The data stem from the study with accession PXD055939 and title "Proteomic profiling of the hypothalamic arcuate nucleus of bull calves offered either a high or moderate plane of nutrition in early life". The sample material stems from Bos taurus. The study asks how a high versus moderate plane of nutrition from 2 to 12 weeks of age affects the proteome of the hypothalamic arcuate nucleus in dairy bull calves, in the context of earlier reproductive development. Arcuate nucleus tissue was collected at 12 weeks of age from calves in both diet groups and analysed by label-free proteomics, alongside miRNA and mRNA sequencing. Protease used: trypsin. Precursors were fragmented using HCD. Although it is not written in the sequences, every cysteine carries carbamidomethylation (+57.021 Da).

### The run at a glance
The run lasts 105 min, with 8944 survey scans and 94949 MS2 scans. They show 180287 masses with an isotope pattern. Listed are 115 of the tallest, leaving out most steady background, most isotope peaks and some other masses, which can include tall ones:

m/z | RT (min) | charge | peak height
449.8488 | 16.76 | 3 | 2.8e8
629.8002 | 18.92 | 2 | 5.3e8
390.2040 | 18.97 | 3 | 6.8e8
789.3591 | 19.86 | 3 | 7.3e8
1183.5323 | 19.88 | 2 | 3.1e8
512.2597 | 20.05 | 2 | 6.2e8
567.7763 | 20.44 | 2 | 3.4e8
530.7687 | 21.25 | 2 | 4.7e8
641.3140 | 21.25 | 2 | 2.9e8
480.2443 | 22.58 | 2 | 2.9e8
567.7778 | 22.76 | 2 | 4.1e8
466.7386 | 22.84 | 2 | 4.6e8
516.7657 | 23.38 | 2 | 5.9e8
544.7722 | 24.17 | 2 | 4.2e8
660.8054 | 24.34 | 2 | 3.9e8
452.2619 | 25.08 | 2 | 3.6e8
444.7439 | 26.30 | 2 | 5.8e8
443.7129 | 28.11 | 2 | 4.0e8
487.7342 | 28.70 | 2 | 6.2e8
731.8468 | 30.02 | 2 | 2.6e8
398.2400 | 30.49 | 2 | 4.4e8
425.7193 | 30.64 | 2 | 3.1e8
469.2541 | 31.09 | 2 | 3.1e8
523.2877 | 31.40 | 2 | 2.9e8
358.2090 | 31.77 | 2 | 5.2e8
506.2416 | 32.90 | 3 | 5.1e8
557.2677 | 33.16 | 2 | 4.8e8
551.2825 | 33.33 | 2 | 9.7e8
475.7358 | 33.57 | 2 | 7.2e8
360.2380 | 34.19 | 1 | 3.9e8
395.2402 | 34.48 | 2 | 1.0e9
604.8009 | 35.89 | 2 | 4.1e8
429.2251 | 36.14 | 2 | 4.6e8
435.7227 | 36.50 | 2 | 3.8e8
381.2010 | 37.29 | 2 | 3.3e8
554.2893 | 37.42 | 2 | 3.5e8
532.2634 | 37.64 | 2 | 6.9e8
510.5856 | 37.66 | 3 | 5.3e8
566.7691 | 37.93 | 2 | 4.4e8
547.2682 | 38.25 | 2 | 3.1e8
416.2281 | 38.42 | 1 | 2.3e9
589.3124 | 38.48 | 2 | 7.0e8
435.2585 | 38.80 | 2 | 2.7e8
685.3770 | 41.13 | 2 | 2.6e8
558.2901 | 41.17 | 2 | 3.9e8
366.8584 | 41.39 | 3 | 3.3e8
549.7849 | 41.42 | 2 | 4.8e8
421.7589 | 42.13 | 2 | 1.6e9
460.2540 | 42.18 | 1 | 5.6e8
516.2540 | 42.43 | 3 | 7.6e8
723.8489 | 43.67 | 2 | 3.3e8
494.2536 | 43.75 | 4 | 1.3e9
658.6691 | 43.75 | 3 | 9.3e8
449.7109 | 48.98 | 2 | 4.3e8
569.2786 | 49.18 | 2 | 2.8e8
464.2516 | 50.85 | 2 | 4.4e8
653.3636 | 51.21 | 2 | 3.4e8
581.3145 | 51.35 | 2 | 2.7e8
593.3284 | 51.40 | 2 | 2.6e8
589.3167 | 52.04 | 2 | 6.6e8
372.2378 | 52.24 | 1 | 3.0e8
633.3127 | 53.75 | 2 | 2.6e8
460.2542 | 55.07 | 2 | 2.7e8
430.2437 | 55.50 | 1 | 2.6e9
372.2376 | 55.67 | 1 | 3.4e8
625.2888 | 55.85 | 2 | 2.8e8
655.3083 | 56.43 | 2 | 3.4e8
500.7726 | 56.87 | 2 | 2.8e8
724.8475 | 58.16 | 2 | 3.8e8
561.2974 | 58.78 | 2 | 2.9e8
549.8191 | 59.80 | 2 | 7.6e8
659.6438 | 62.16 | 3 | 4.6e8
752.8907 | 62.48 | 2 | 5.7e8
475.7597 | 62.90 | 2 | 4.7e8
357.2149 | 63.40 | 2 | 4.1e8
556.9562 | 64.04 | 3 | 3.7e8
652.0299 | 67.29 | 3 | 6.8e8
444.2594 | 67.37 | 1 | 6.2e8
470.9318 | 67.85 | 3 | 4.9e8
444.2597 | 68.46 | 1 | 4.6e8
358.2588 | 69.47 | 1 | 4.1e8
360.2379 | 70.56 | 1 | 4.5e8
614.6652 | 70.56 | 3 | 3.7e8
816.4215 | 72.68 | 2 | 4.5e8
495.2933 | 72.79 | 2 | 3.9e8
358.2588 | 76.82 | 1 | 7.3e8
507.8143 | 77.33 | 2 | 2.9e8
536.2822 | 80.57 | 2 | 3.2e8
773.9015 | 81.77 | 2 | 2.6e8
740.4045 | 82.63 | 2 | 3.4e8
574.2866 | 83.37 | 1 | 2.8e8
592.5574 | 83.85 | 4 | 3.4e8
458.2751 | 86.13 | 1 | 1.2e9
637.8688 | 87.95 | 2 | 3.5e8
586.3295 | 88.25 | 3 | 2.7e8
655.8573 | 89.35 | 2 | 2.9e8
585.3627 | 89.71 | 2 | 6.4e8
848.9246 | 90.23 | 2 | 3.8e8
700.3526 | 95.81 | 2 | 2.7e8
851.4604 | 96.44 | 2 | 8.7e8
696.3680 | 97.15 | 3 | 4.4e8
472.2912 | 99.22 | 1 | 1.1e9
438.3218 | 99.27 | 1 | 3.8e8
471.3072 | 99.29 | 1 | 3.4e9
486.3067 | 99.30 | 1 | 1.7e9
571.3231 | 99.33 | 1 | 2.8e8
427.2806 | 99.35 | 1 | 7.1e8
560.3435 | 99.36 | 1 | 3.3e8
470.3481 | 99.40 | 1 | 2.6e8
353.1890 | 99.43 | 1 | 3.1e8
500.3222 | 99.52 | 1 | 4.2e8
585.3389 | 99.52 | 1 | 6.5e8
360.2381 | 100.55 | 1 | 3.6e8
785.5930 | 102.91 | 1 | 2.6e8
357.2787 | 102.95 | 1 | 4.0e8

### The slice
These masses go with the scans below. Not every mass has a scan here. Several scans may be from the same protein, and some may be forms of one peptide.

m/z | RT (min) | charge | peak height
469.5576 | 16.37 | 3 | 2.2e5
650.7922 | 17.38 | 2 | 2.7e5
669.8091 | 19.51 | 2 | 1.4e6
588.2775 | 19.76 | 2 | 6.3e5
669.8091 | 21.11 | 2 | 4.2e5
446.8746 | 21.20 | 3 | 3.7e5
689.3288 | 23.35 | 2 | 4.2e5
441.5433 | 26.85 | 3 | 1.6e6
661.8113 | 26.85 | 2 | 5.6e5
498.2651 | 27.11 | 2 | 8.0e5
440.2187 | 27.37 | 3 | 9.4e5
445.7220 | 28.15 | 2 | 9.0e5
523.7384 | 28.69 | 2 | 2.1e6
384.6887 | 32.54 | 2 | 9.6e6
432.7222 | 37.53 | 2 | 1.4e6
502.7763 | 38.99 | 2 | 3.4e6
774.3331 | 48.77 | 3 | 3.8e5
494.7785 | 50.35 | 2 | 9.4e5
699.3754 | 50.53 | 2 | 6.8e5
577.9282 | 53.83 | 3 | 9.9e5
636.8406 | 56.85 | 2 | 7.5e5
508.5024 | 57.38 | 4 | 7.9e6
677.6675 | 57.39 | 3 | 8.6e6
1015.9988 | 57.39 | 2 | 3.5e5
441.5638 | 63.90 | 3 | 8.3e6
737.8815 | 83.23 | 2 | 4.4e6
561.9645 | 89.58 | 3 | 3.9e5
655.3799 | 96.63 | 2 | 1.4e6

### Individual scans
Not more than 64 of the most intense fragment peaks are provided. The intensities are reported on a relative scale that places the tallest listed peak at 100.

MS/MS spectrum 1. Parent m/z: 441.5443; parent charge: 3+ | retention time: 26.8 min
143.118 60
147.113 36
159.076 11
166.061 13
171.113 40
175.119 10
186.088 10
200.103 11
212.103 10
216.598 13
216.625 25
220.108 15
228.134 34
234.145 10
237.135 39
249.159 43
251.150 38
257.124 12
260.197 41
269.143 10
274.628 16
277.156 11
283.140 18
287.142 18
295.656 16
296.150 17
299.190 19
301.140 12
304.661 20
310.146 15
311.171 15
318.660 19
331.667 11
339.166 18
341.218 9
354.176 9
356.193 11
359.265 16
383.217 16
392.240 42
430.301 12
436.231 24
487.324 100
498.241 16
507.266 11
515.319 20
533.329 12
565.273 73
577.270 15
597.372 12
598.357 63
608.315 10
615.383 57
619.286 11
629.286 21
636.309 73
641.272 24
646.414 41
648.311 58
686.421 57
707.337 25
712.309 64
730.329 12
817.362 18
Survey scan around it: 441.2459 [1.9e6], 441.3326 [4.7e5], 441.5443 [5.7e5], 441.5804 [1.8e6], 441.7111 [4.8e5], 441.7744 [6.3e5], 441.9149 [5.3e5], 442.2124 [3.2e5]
What it could be:
#1 YLASASTMDHAR (fairly confident)
From: Myelin basic protein (MBP, P02687)
Ions assigned:
175.119 y1
249.159 a2
277.156 b2
383.217 y3
498.241 y4
629.286 y5
730.329 y6
817.362 y7
Looks chimeric with: LHGQEAAQGAVLK (3+, m/z 441.25): y1 147.113, b2 251.150, y2 260.197, y3 359.265, y4 430.301, b4 436.231, y5 487.324, b5 565.273, y6 615.383, b6 636.309, y7 686.421

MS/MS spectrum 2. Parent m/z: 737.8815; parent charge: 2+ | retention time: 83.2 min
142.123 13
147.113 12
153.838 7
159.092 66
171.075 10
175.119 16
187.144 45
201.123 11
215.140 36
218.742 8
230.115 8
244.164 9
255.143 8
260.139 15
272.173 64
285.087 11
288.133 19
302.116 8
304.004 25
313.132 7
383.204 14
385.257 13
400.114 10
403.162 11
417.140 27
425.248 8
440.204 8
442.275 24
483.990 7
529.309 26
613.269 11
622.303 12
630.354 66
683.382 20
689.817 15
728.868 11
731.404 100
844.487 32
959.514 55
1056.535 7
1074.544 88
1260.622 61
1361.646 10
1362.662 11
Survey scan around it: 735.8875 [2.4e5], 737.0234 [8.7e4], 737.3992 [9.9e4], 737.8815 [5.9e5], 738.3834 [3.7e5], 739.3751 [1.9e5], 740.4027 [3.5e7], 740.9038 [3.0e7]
What it could be:
#1 ITWDDLTTSGLPR (confident)
From: Epimerase family protein SDR39U1 (SDR39U1, Q17QH8)
Ions assigned:
159.092 imm(W)
175.119 y1
187.144 a2
215.140 b2
255.143 y2-NH3
260.139 internal TW-CO
272.173 y2
288.133 internal TW
302.116 internal WD
383.204 b3-H2O
385.257 y3
403.162 internal TWD
417.140 internal WDD
425.248 y4-NH3
442.275 y4
529.309 y5
613.269 b5-H2O
622.303 y11-NH3^2
630.354 y6
728.868 prec-H2O^2
731.404 y7
844.487 y8
959.514 y9
1056.535 y10-H2O
1074.544 y10
1260.622 y11
1361.646 y12

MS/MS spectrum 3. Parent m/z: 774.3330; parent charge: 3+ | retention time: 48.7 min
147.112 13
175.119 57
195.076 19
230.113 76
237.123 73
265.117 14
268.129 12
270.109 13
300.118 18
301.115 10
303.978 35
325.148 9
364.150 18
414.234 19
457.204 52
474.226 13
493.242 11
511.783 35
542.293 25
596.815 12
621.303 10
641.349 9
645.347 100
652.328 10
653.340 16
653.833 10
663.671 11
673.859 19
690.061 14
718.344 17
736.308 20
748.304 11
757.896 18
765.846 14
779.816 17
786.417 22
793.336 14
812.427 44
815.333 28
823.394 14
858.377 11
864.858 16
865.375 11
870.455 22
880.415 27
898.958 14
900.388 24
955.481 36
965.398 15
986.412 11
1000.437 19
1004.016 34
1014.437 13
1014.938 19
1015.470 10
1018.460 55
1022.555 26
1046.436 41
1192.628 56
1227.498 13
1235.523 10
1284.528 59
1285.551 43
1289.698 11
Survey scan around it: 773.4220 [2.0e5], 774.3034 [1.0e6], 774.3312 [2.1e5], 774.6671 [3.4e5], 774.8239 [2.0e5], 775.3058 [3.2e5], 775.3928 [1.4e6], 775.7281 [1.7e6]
What it could be: no confident match

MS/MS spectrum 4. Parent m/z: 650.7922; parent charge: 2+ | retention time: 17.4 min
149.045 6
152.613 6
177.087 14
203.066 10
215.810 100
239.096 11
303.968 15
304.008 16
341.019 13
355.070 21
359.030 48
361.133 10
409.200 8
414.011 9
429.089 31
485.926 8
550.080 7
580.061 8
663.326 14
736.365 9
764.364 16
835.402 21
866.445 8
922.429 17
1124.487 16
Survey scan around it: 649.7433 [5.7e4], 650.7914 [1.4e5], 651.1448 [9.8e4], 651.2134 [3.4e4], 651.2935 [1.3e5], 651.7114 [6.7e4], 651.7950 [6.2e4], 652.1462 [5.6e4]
What it could be:
#1 GRGYTQTASSDSA (fairly confident)
From: Ig-like domain-containing protein (BoLA, F1MZQ5)
Ions assigned:
177.087 y2
361.133 y4-H2O
409.200 b8-H2O^2
663.326 b6
736.365 a7
764.364 b7
835.402 b8
922.429 b9
1124.487 b11

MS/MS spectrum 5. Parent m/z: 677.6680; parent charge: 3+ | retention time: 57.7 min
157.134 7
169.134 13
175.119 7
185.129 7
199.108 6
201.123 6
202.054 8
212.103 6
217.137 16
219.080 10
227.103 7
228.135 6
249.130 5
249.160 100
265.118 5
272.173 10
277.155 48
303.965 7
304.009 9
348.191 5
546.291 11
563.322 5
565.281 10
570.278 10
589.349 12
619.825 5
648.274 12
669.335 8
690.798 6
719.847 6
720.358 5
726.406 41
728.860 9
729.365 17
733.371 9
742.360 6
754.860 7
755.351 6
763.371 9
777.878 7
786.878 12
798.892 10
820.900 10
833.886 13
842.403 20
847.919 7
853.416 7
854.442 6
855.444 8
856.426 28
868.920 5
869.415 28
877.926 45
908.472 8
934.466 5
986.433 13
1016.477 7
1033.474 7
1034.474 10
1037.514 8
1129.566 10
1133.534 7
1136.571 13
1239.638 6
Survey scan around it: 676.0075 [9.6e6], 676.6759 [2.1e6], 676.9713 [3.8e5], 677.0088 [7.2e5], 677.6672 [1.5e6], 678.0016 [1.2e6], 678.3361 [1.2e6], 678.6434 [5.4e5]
What it could be:
#1 YLASASTMDHAR(cit)HGFLPR (fairly confident)
From: Myelin basic protein (MBP, P02687)
Ions assigned:
157.134 internal LA-CO
175.119 y1
185.129 internal LA
249.160 a2
272.173 y2
277.155 b2
348.191 b3
546.291 y9^2
589.349 y5
669.335 y11^2
719.847 y12^2
726.406 y6
754.860 y13-NH3^2
763.371 y13^2
798.892 y14^2
833.886 y15-NH3^2
842.403 y15^2
868.920 y16-H2O^2
869.415 y16-NH3^2
877.926 y16^2
934.466 y17^2

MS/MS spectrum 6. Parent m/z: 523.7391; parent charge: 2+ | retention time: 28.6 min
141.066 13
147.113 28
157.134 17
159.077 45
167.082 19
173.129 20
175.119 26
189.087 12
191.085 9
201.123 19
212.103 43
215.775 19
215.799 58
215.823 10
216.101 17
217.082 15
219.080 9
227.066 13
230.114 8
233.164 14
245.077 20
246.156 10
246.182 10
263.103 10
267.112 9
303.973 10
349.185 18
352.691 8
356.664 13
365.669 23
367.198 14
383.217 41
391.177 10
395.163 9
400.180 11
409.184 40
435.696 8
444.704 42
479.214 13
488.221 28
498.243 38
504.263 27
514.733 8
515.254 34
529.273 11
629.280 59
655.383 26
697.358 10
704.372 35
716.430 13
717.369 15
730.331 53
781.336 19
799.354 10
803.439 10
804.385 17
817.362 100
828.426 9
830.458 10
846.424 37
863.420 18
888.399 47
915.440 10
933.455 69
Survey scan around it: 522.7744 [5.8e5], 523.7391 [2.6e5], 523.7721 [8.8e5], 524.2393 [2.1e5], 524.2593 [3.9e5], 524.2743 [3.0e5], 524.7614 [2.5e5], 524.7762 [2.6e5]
Relative to scan 1, this peptide measures about 276.15 Da lighter. Recurring here: scan 1's y1, y3, y4, y5, y6 and y7.
What it could be:
#1 ASASTMDHAR (confident)
From: Myelin basic protein (MBP, P02687)
Ions assigned:
141.066 b2-H2O
159.077 b2
175.119 y1
189.087 internal ST
212.103 b3-H2O
230.114 b3
246.156 y2
356.664 y6-H2O^2
365.669 y6^2
383.217 y3
400.180 b5-H2O
409.184 y7^2
435.696 y8-H2O^2
444.704 y8^2
479.214 y9-H2O^2
488.221 y9^2
498.243 y4
514.733 prec-H2O^2
629.280 y5
730.331 y6
799.354 y7-H2O
817.362 y7
888.399 y8

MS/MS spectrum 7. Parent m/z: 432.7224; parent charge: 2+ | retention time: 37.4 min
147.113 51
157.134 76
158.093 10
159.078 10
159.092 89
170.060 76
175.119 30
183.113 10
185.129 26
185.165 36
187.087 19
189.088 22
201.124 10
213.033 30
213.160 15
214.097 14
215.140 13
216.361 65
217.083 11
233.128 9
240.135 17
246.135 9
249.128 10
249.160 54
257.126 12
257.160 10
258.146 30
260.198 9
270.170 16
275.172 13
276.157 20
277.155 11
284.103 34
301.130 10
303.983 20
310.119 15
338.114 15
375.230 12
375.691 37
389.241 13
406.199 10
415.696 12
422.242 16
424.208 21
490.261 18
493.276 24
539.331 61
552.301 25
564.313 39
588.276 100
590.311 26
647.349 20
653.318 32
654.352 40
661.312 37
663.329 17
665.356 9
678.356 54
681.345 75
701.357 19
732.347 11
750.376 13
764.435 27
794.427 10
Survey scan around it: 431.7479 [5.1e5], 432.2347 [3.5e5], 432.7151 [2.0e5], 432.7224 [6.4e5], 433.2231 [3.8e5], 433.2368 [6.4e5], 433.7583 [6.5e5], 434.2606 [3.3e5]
What it could be:
#1 WNAAFQK (confident)
From: Epimerase family protein SDR39U1 (SDR39U1, Q17QH8)
Ions assigned:
147.113 y1
159.092 imm(W)
257.126 internal NAA
257.160 y2-H2O
258.146 y2-NH3
275.172 y2
284.103 b2-NH3
301.130 b2
422.242 y3
424.208 prec-NH3^2
493.276 y4
564.313 y5
678.356 y6

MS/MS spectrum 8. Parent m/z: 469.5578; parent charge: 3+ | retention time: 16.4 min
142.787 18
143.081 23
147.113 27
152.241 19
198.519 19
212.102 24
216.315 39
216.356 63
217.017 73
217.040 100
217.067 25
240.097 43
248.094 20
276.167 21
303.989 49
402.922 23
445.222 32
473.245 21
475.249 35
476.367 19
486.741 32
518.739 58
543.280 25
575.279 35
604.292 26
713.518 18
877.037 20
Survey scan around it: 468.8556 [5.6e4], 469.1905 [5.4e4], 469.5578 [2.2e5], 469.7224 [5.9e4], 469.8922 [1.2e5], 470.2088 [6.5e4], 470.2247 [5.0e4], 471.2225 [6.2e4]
What it could be:
#1 EQLM(ox)REEAEQK (confident)
From: Caprin-1 (CAPRIN1, Q1LZB6)
Ions assigned:
147.113 y1
240.097 b2-H2O
445.222 y7^2
475.249 y4
486.741 y8-CH4SO^2
518.739 y8^2
543.280 y9-CH4SO^2
575.279 y9^2
604.292 y5

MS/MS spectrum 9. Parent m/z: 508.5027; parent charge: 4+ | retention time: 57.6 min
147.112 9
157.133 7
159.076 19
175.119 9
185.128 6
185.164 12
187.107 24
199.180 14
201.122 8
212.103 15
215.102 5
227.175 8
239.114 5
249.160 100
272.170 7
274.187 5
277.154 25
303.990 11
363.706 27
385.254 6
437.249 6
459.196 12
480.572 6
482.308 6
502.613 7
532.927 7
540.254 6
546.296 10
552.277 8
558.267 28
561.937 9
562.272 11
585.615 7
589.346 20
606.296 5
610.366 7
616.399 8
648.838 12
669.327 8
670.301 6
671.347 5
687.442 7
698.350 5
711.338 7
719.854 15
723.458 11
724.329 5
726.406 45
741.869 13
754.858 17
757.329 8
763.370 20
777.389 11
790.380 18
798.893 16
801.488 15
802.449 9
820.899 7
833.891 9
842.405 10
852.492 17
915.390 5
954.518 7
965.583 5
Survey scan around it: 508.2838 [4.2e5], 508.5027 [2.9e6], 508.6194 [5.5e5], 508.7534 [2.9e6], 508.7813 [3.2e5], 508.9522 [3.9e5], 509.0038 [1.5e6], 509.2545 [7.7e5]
Same neutral mass as scan 5, at another charge and at about the same time. The peaks in common include that scan's y5, y6, y9^2, y11^2, y12^2, y13^2, y14^2 and y15^2.
What it could be:
#1 YLASASTMDHAR(cit)HGFLPR (fairly confident)
From: Myelin basic protein (MBP, P02687)
Ions assigned:
157.133 internal LA-CO
159.076 internal AS
175.119 y1
185.128 internal LA
249.160 a2
272.170 y2
277.154 b2
363.706 y6^2
385.254 y3
532.927 y14^3
546.296 y9^2
561.937 y15^3
562.272 y15^3 isotope
585.615 y16^3
589.346 y5
669.327 y11^2
711.338 y12-NH3^2
719.854 y12^2
726.406 y6
754.858 y13-NH3^2
763.370 y13^2
790.380 y14-NH3^2
798.893 y14^2
833.891 y15-NH3^2
842.405 y15^2
954.518 y8

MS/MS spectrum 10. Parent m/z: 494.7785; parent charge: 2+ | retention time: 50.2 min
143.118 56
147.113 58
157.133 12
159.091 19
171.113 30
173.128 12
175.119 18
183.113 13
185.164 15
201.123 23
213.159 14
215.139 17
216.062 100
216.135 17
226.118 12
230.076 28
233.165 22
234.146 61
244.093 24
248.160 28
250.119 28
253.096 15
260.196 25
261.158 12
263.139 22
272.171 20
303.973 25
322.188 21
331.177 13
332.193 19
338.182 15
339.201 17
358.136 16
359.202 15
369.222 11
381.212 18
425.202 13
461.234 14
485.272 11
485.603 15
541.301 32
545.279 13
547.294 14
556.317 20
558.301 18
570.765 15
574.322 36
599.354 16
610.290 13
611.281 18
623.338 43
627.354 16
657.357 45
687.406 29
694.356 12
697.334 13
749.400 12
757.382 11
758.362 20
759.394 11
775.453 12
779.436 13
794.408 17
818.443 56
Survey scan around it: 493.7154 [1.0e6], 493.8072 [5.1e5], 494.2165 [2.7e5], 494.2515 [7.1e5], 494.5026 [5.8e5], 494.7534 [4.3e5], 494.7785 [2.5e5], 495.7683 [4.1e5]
What it could be:
#1 AVMLLEGQK (confident)
From: Epimerase family protein SDR39U1 (SDR39U1, Q17QH8)
Ions assigned:
143.118 a2
147.113 y1
171.113 b2
332.193 y3
461.234 y4
574.322 y5
657.357 b6
687.406 y6
818.443 y7

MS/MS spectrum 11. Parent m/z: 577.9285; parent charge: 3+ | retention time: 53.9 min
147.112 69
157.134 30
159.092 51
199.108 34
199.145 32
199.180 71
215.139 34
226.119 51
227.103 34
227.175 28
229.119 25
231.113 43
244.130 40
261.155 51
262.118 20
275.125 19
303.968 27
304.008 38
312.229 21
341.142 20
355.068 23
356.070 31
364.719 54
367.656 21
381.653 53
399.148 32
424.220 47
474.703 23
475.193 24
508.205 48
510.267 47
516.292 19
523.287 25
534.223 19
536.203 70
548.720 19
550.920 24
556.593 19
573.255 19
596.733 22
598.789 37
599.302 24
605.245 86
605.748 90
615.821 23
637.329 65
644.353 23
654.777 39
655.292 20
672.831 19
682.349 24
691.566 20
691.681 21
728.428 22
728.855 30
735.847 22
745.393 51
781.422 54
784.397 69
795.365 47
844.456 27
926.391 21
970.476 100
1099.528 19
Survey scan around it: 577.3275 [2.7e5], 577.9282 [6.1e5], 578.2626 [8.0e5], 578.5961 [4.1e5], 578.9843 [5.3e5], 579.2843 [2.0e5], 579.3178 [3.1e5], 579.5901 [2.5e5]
What it could be:
#1 M(ox)NHHPEWFNVYNK (confident)
From: 4a-hydroxytetrahydrobiopterin dehydratase (TXNDC15, A0A3Q1NK96)
Ions assigned:
147.112 y1
159.092 imm(W)
244.130 y2-NH3
261.155 y2
381.653 b6^2
399.148 b3
424.220 y3
508.205 a4
523.287 y4
536.203 b4
556.593 prec-CH4SO^3
596.733 b9-NH3^2
598.789 y9^2
605.245 b9^2
605.748 b9^2 isotope
637.329 y5
654.777 b10^2
735.847 y11^2
784.397 y6
970.476 y7
1099.528 y8

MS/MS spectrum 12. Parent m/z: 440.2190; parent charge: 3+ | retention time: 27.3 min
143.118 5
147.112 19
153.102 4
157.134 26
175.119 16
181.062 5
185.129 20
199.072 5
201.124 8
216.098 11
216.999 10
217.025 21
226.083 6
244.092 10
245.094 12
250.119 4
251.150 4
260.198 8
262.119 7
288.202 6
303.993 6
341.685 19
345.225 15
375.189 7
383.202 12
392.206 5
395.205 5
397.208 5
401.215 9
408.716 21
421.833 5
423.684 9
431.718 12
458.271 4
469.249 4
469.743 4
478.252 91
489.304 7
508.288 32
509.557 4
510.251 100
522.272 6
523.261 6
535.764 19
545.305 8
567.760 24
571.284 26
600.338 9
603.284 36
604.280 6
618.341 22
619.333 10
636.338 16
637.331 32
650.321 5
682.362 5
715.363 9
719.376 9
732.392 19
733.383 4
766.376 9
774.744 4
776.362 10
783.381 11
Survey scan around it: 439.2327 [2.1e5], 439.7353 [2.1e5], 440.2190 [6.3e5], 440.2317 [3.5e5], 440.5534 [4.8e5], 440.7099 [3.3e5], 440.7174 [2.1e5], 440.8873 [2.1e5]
What it could be:
#1 LADPERDM(ox)SLR (confident)
From: Caprin-1 (CAPRIN1, Q1LZB6)
Ions assigned:
157.134 a2
175.119 y1
185.129 b2
288.202 y2
341.685 b6^2
383.202 internal PER
397.208 b4
458.271 y4-CH4SO
478.252 y8-CH4SO^2
510.251 y8^2
522.272 y4
535.764 y9-CH4SO^2
567.760 y9^2
571.284 y10-CH4SO^2
603.284 y10^2
682.362 b6
776.362 y6-NH3

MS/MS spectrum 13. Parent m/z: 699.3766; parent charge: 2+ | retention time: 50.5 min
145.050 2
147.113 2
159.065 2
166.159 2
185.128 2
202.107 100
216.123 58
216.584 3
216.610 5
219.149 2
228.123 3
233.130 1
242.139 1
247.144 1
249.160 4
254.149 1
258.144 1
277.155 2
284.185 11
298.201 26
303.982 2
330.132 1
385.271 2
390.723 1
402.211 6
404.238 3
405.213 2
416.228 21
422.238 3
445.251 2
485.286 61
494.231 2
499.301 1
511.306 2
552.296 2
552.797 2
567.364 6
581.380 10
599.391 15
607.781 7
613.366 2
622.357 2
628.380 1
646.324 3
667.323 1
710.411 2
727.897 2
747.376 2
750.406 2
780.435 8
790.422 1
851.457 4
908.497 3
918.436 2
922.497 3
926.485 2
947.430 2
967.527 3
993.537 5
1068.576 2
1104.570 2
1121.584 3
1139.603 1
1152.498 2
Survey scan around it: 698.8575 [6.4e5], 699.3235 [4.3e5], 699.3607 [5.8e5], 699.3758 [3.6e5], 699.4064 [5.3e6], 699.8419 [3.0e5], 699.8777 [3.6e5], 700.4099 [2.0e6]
What it could be:
#1 LYQAATQTVFQK (fairly confident)
From: Geranylgeranyl transferase type-2 subunit alpha (RABGGTA, Q5EA80)
Ions assigned:
147.113 y1
249.160 a2
258.144 y2-NH3
277.155 b2
405.213 b3
422.238 y3
552.296 y10-H2O^2
552.797 y10-H2O^2 isotope
622.357 y5
750.406 y6
851.457 y7
922.497 y8
993.537 y9
1104.570 y10-NH3
1121.584 y10

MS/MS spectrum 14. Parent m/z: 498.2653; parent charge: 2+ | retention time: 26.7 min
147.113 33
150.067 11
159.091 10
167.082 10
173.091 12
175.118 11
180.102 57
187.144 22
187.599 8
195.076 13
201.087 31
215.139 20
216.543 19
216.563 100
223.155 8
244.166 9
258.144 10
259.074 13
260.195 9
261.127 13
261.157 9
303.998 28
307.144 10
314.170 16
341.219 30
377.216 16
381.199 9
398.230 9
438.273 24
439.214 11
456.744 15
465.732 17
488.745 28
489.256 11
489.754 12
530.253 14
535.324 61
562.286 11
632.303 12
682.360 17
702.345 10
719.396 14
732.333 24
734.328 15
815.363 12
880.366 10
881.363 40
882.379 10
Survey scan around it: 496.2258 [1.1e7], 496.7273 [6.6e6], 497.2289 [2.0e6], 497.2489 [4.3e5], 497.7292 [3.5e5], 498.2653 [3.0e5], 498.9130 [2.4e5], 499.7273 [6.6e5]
What it could be:
#1 AEIM(ox)PPPPK (confident)
From: Lipoamide acyltransferase component of branched-chain alpha-keto acid dehydrogenase complex, mitochondrial (DBT, P11181)
Ions assigned:
147.113 y1
173.091 a2
201.087 b2
244.166 y2
314.170 b3
341.219 y3
398.230 y7^2
438.273 y4
489.256 prec-H2O^2
489.754 prec-NH3^2
535.324 y5
682.360 y6

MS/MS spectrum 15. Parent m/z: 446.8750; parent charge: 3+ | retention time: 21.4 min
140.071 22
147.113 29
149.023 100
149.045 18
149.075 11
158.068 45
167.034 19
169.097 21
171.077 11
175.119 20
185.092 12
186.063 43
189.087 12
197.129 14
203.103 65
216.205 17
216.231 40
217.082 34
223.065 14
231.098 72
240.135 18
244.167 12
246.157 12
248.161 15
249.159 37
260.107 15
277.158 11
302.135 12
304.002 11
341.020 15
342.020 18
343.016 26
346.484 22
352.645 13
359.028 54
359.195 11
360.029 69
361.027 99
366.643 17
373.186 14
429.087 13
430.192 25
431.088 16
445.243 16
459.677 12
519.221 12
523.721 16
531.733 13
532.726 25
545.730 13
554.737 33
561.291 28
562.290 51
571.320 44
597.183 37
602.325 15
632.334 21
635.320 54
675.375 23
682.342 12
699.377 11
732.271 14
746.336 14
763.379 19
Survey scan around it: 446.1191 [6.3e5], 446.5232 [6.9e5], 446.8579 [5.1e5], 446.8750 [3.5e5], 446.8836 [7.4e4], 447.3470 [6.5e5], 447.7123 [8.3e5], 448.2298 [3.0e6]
Against scan 1, this peptide measures about 15.99 Da heavier. The peaks in common include that scan's b2 and y1. Moved by the same mass: scan 1's y6 to 746.336.
What it could be:
#1 YLASASTM(ox)DHAR (fairly confident)
From: Myelin basic protein (MBP, P02687)
Ions assigned:
175.119 y1
246.157 y2
249.159 a2
277.158 b2
531.733 y10^2
746.336 y6

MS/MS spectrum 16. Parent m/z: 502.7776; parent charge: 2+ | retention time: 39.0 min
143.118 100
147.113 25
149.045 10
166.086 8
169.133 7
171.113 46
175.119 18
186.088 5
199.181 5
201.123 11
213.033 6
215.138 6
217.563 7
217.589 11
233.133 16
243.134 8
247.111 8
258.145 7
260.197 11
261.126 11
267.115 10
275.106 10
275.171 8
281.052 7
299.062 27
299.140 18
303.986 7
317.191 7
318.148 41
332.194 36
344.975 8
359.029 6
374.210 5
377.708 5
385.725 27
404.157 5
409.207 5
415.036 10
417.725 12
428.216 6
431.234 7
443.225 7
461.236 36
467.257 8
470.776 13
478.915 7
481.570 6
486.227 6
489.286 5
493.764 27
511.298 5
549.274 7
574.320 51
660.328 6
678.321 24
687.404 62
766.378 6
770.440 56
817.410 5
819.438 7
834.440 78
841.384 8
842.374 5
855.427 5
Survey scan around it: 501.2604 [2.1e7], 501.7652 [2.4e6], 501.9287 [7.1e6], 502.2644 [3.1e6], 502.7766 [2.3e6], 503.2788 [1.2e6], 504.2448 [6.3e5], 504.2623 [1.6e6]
Compared with scan 10, the neutral mass is about 16.00 Da heavier. Recurring here: scan 10's b2, y1, y3, y4, y5 and y6. Shifted by that mass: scan 10's y7 to 834.440.
What it could be:
#1 AVM(ox)LLEGQK (confident)
From: Epimerase family protein SDR39U1 (SDR39U1, Q17QH8)
Ions assigned:
143.118 a2
147.113 y1
171.113 b2
186.088 internal GQ
215.138 internal LE-CO
233.133 internal M(ox)L-CO
243.134 internal LE
247.111 internal VM(ox)
258.145 y2-NH3
261.126 internal M(ox)L
275.171 y2
318.148 b3
332.194 y3
374.210 internal M(ox)LL
385.725 y7-CH4SO^2
409.207 y7-NH3^2
417.725 y7^2
428.216 internal LEGQ
431.234 b4
443.225 y4-H2O
461.236 y4
467.257 y8^2
470.776 prec-CH4SO^2
574.320 y5
687.404 y6
770.440 y7-CH4SO
817.410 y7-NH3
834.440 y7

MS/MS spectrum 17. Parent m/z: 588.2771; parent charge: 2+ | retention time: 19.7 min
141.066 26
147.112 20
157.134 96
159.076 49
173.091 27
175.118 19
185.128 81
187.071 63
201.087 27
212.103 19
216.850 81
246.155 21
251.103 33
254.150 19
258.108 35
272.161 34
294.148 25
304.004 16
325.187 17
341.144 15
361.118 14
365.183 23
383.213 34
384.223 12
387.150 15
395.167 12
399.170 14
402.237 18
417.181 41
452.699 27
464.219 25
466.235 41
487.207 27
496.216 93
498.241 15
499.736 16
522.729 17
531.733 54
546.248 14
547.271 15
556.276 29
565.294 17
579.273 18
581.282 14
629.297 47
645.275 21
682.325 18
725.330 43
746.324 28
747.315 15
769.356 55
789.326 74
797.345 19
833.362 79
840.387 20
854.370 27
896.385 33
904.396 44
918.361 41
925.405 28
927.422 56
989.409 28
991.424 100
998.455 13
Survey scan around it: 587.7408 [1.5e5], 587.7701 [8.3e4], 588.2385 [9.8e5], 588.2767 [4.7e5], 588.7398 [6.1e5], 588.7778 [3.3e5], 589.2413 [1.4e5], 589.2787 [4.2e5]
Relative to scan 15, the neutral mass is about 163.06 Da lighter. The peaks in common include that scan's y1, y2, y6 and y10^2.
What it could be:
#1 LASASTM(ox)DHAR (confident)
From: Myelin basic protein (MBP, P02687)
Ions assigned:
141.066 internal AS-H2O
157.134 a2
159.076 internal AS
175.118 y1
185.128 b2
246.155 y2
254.150 b3-H2O
272.161 b3
325.187 b4-H2O
383.213 y3
417.181 y7^2
452.699 y8^2
464.219 y9-CH4SO^2
487.207 y9-H2O^2
496.216 y9^2
498.241 y4
499.736 y10-CH4SO^2
522.729 y10-H2O^2
531.733 y10^2
556.276 prec-CH4SO^2
579.273 prec-H2O^2
581.282 y5-CH4SO
645.275 y5
682.325 y6-CH4SO
746.324 y6
769.356 y7-CH4SO
833.362 y7
904.396 y8
927.422 y9-CH4SO
991.424 y9

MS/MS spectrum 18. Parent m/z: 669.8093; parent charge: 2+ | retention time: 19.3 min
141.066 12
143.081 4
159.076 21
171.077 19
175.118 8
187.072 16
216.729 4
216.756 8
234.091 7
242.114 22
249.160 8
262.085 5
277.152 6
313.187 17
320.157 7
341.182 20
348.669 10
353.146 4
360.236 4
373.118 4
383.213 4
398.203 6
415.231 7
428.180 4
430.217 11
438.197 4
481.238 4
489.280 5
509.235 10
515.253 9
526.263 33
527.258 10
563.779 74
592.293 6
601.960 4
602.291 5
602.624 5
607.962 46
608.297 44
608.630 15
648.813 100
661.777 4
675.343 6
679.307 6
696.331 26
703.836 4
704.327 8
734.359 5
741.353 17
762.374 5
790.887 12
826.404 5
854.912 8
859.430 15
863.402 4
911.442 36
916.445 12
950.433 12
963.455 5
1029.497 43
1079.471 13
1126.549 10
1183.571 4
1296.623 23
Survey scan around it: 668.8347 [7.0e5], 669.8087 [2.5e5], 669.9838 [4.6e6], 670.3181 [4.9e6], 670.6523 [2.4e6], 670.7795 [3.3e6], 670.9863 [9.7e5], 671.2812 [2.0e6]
What it could be:
#1 YLASASTM(ox)DHAR (tentative)
From: Myelin basic protein (MBP, P02687), if the peptide is right
Ions assigned:
175.118 y1
249.160 a2
277.152 b2
383.213 y3
Looks chimeric with: CTESEEEEVTK (2+, m/z 670.78): b2 262.085, y6 734.359, y7 863.402, y8 950.433, y9 1079.471

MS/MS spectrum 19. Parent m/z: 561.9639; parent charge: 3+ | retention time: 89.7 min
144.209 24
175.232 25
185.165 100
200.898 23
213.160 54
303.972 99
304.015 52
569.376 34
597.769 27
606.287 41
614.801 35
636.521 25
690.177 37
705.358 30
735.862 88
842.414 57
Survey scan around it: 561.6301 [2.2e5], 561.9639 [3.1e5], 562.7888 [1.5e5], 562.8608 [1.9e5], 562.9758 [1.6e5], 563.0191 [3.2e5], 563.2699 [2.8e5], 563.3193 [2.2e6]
What it could be: none found

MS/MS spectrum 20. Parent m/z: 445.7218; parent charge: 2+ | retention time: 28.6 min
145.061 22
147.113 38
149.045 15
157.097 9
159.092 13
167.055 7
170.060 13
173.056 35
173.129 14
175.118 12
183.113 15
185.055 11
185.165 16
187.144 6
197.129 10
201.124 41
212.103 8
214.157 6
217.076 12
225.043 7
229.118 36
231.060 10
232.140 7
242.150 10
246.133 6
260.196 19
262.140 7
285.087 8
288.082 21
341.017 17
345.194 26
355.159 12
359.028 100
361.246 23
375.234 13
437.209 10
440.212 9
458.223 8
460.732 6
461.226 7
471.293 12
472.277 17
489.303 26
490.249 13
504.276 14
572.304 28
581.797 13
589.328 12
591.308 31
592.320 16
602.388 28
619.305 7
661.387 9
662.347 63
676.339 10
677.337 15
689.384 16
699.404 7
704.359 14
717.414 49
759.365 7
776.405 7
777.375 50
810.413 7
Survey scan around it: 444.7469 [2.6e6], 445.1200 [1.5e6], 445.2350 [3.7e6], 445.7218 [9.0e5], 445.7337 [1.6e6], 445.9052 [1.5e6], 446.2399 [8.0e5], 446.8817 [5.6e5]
What it could be:
#1 WDVSGQAK (fairly confident)
From: Ig-like domain-containing protein (BoLA, F1MZQ5)
Ions assigned:
147.113 y1
159.092 imm(W)
201.124 y2-NH3
437.209 prec-NH3^2
572.304 y6-NH3
589.328 y6
704.359 y7

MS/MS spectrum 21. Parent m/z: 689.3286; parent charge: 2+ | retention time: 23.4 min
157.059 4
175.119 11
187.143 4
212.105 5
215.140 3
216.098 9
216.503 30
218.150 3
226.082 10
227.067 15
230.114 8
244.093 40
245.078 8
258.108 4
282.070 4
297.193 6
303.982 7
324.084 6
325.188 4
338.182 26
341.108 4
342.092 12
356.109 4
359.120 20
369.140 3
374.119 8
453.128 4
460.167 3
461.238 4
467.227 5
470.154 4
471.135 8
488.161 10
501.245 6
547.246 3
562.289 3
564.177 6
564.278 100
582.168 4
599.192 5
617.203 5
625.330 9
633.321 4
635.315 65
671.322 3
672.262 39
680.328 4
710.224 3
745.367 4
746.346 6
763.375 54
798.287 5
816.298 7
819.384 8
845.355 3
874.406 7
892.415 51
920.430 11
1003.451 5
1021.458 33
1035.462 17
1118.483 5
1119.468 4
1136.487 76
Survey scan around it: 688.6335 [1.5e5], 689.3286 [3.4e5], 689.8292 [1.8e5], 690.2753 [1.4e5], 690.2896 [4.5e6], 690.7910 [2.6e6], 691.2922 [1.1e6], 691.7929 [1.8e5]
What it could be:
#1 AGTIDTGEATGGEAK (fairly confident)
From: PHD finger protein 3 (PHF3, A0AAA9T2E9)
Ions assigned:
212.105 b3-H2O
218.150 y2
230.114 b3
325.188 b4-H2O
461.238 y5
562.289 y6
633.321 y7
680.328 prec-H2O^2
819.384 y9
920.430 y10
1035.462 y11
Looks chimeric with: DQDEEQAPEYR (2+, m/z 690.29): y1 175.119, b2 244.093, y2 338.182, b3 359.120, y3 467.227, b4 488.161, y4 564.278, b5 617.203, y5 635.315, y6 763.375, b7 816.298, y7 892.415, y8 1021.458, y9 1136.487

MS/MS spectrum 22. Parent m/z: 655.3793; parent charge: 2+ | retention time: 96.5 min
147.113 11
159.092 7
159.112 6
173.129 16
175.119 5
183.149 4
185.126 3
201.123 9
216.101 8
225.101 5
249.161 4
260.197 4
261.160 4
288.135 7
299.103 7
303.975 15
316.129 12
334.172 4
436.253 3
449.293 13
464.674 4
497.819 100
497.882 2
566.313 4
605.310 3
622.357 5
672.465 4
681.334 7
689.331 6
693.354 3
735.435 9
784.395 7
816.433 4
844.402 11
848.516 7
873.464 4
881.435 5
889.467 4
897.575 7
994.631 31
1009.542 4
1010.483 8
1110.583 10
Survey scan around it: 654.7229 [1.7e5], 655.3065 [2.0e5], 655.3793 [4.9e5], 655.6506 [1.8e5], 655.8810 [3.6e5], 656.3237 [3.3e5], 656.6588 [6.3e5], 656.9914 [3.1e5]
What it could be:
#1 WEPPQLSVLIK (confident)
From: Ig-like domain-containing protein (BoLA, F1MZQ5)
Ions assigned:
147.113 y1
159.092 imm(W)
173.129 internal LS-CO
201.123 internal LS
260.197 y2
288.135 a2
316.129 b2
436.253 internal PPQL
449.293 y8^2
497.819 y9^2
622.357 internal PPQLSV
672.465 y6
897.575 y8
994.631 y9
Looks chimeric with: HFIPADYLESTEEFIR (3+, m/z 656.32): y1 175.119, b6 681.334, y5 693.354, b7 844.402, y7 881.435, y8 1010.483

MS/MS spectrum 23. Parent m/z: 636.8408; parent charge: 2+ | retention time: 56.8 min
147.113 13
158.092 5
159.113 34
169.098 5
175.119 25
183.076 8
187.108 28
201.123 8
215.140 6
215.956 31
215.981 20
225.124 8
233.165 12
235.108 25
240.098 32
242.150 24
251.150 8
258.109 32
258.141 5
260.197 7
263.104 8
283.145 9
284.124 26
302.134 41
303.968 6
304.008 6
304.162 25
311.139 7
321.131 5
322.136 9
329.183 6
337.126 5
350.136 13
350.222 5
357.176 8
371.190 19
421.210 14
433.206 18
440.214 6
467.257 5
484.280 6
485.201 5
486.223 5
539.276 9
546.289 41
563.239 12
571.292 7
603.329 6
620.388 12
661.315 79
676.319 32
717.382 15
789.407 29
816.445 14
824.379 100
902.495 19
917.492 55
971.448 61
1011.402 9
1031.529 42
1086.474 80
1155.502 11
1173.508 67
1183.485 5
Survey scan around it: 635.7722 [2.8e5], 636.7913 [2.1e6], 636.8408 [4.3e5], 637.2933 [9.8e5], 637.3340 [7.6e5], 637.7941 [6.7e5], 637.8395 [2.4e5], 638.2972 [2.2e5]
What it could be:
#1 LQELILCNNR (confident)
From: Geranylgeranyl transferase type-2 subunit alpha (RABGGTA, Q5EA80)
Ions assigned:
158.092 y1-NH3
175.119 y1
225.124 b2-NH3
242.150 b2
371.190 b3
467.257 b4-NH3
484.280 b4
563.239 y4
571.292 y9-H2O^2
676.319 y5
789.407 y6
902.495 y7
1031.529 y8
Looks chimeric with: VSDFYDIEER (2+, m/z 636.79): b2 187.108, b3 302.134, y2 304.162, y3 433.206, y4 546.289, y5 661.315, y6 824.379, y7 971.448, y8 1086.474, y9 1173.508

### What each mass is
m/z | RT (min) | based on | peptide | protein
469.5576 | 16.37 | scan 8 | EQLM(ox)REEAEQK | CAPRIN1
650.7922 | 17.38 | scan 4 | GRGYTQTASSDSA | BoLA
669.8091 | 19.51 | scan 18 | YLASASTM(ox)DHAR (only a guess) | MBP, if the peptide is right
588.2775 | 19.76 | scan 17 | LASASTM(ox)DHAR | MBP
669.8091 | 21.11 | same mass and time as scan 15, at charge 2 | YLASASTM(ox)DHAR | MBP
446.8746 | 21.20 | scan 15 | YLASASTM(ox)DHAR | MBP
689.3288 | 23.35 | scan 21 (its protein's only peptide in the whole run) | AGTIDTGEATGGEAK | PHF3 (rests on one peptide)
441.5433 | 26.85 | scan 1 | YLASASTMDHAR | MBP
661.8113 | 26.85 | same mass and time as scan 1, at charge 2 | YLASASTMDHAR | MBP
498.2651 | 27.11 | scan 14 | AEIM(ox)PPPPK | DBT
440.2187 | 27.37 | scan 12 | LADPERDM(ox)SLR | CAPRIN1
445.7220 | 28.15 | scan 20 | WDVSGQAK | BoLA
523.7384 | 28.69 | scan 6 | ASASTMDHAR | MBP
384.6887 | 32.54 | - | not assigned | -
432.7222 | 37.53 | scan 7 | WNAAFQK | SDR39U1
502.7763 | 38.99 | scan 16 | AVM(ox)LLEGQK | SDR39U1
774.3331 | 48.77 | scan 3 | not assigned | -
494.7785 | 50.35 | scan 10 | AVMLLEGQK | SDR39U1
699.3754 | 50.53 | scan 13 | LYQAATQTVFQK | RABGGTA
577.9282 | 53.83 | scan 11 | M(ox)NHHPEWFNVYNK | TXNDC15
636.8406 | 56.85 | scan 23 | LQELILCNNR | RABGGTA
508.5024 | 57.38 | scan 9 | YLASASTMDHAR(cit)HGFLPR | MBP
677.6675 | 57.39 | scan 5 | YLASASTMDHAR(cit)HGFLPR | MBP
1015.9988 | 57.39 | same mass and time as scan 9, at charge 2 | YLASASTMDHAR(cit)HGFLPR | MBP
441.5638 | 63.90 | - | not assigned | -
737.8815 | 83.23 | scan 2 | ITWDDLTTSGLPR | SDR39U1
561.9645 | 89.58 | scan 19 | not assigned | -
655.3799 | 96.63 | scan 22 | WEPPQLSVLIK | BoLA

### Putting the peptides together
- Scans 1, 5, 6, 9, 15 and 17: 4 peptides of Myelin basic protein (MBP, P02687). These scans cover residues 12-29 of its 169 residues. Scan 18 may belong here too.
- Scans 2, 7, 10 and 16: 3 peptides of Epimerase family protein SDR39U1 (SDR39U1, Q17QH8). These scans cover residues 39-51, 70-76 and 259-267 of its 294 residues.
- Scans 4, 20 and 22: 3 peptides of Ig-like domain-containing protein (BoLA, F1MZQ5). These scans cover residues 168-175, 295-305 and 336-348 of its 360 residues.
- Scans 8 and 12: 2 peptides of Caprin-1 (CAPRIN1, Q1LZB6). These scans cover residues 132-142 and 190-200 of its 708 residues.
- Scans 13 and 23: 2 peptides of Geranylgeranyl transferase type-2 subunit alpha (RABGGTA, Q5EA80). These scans cover residues 27-38 and 510-519 of its 567 residues.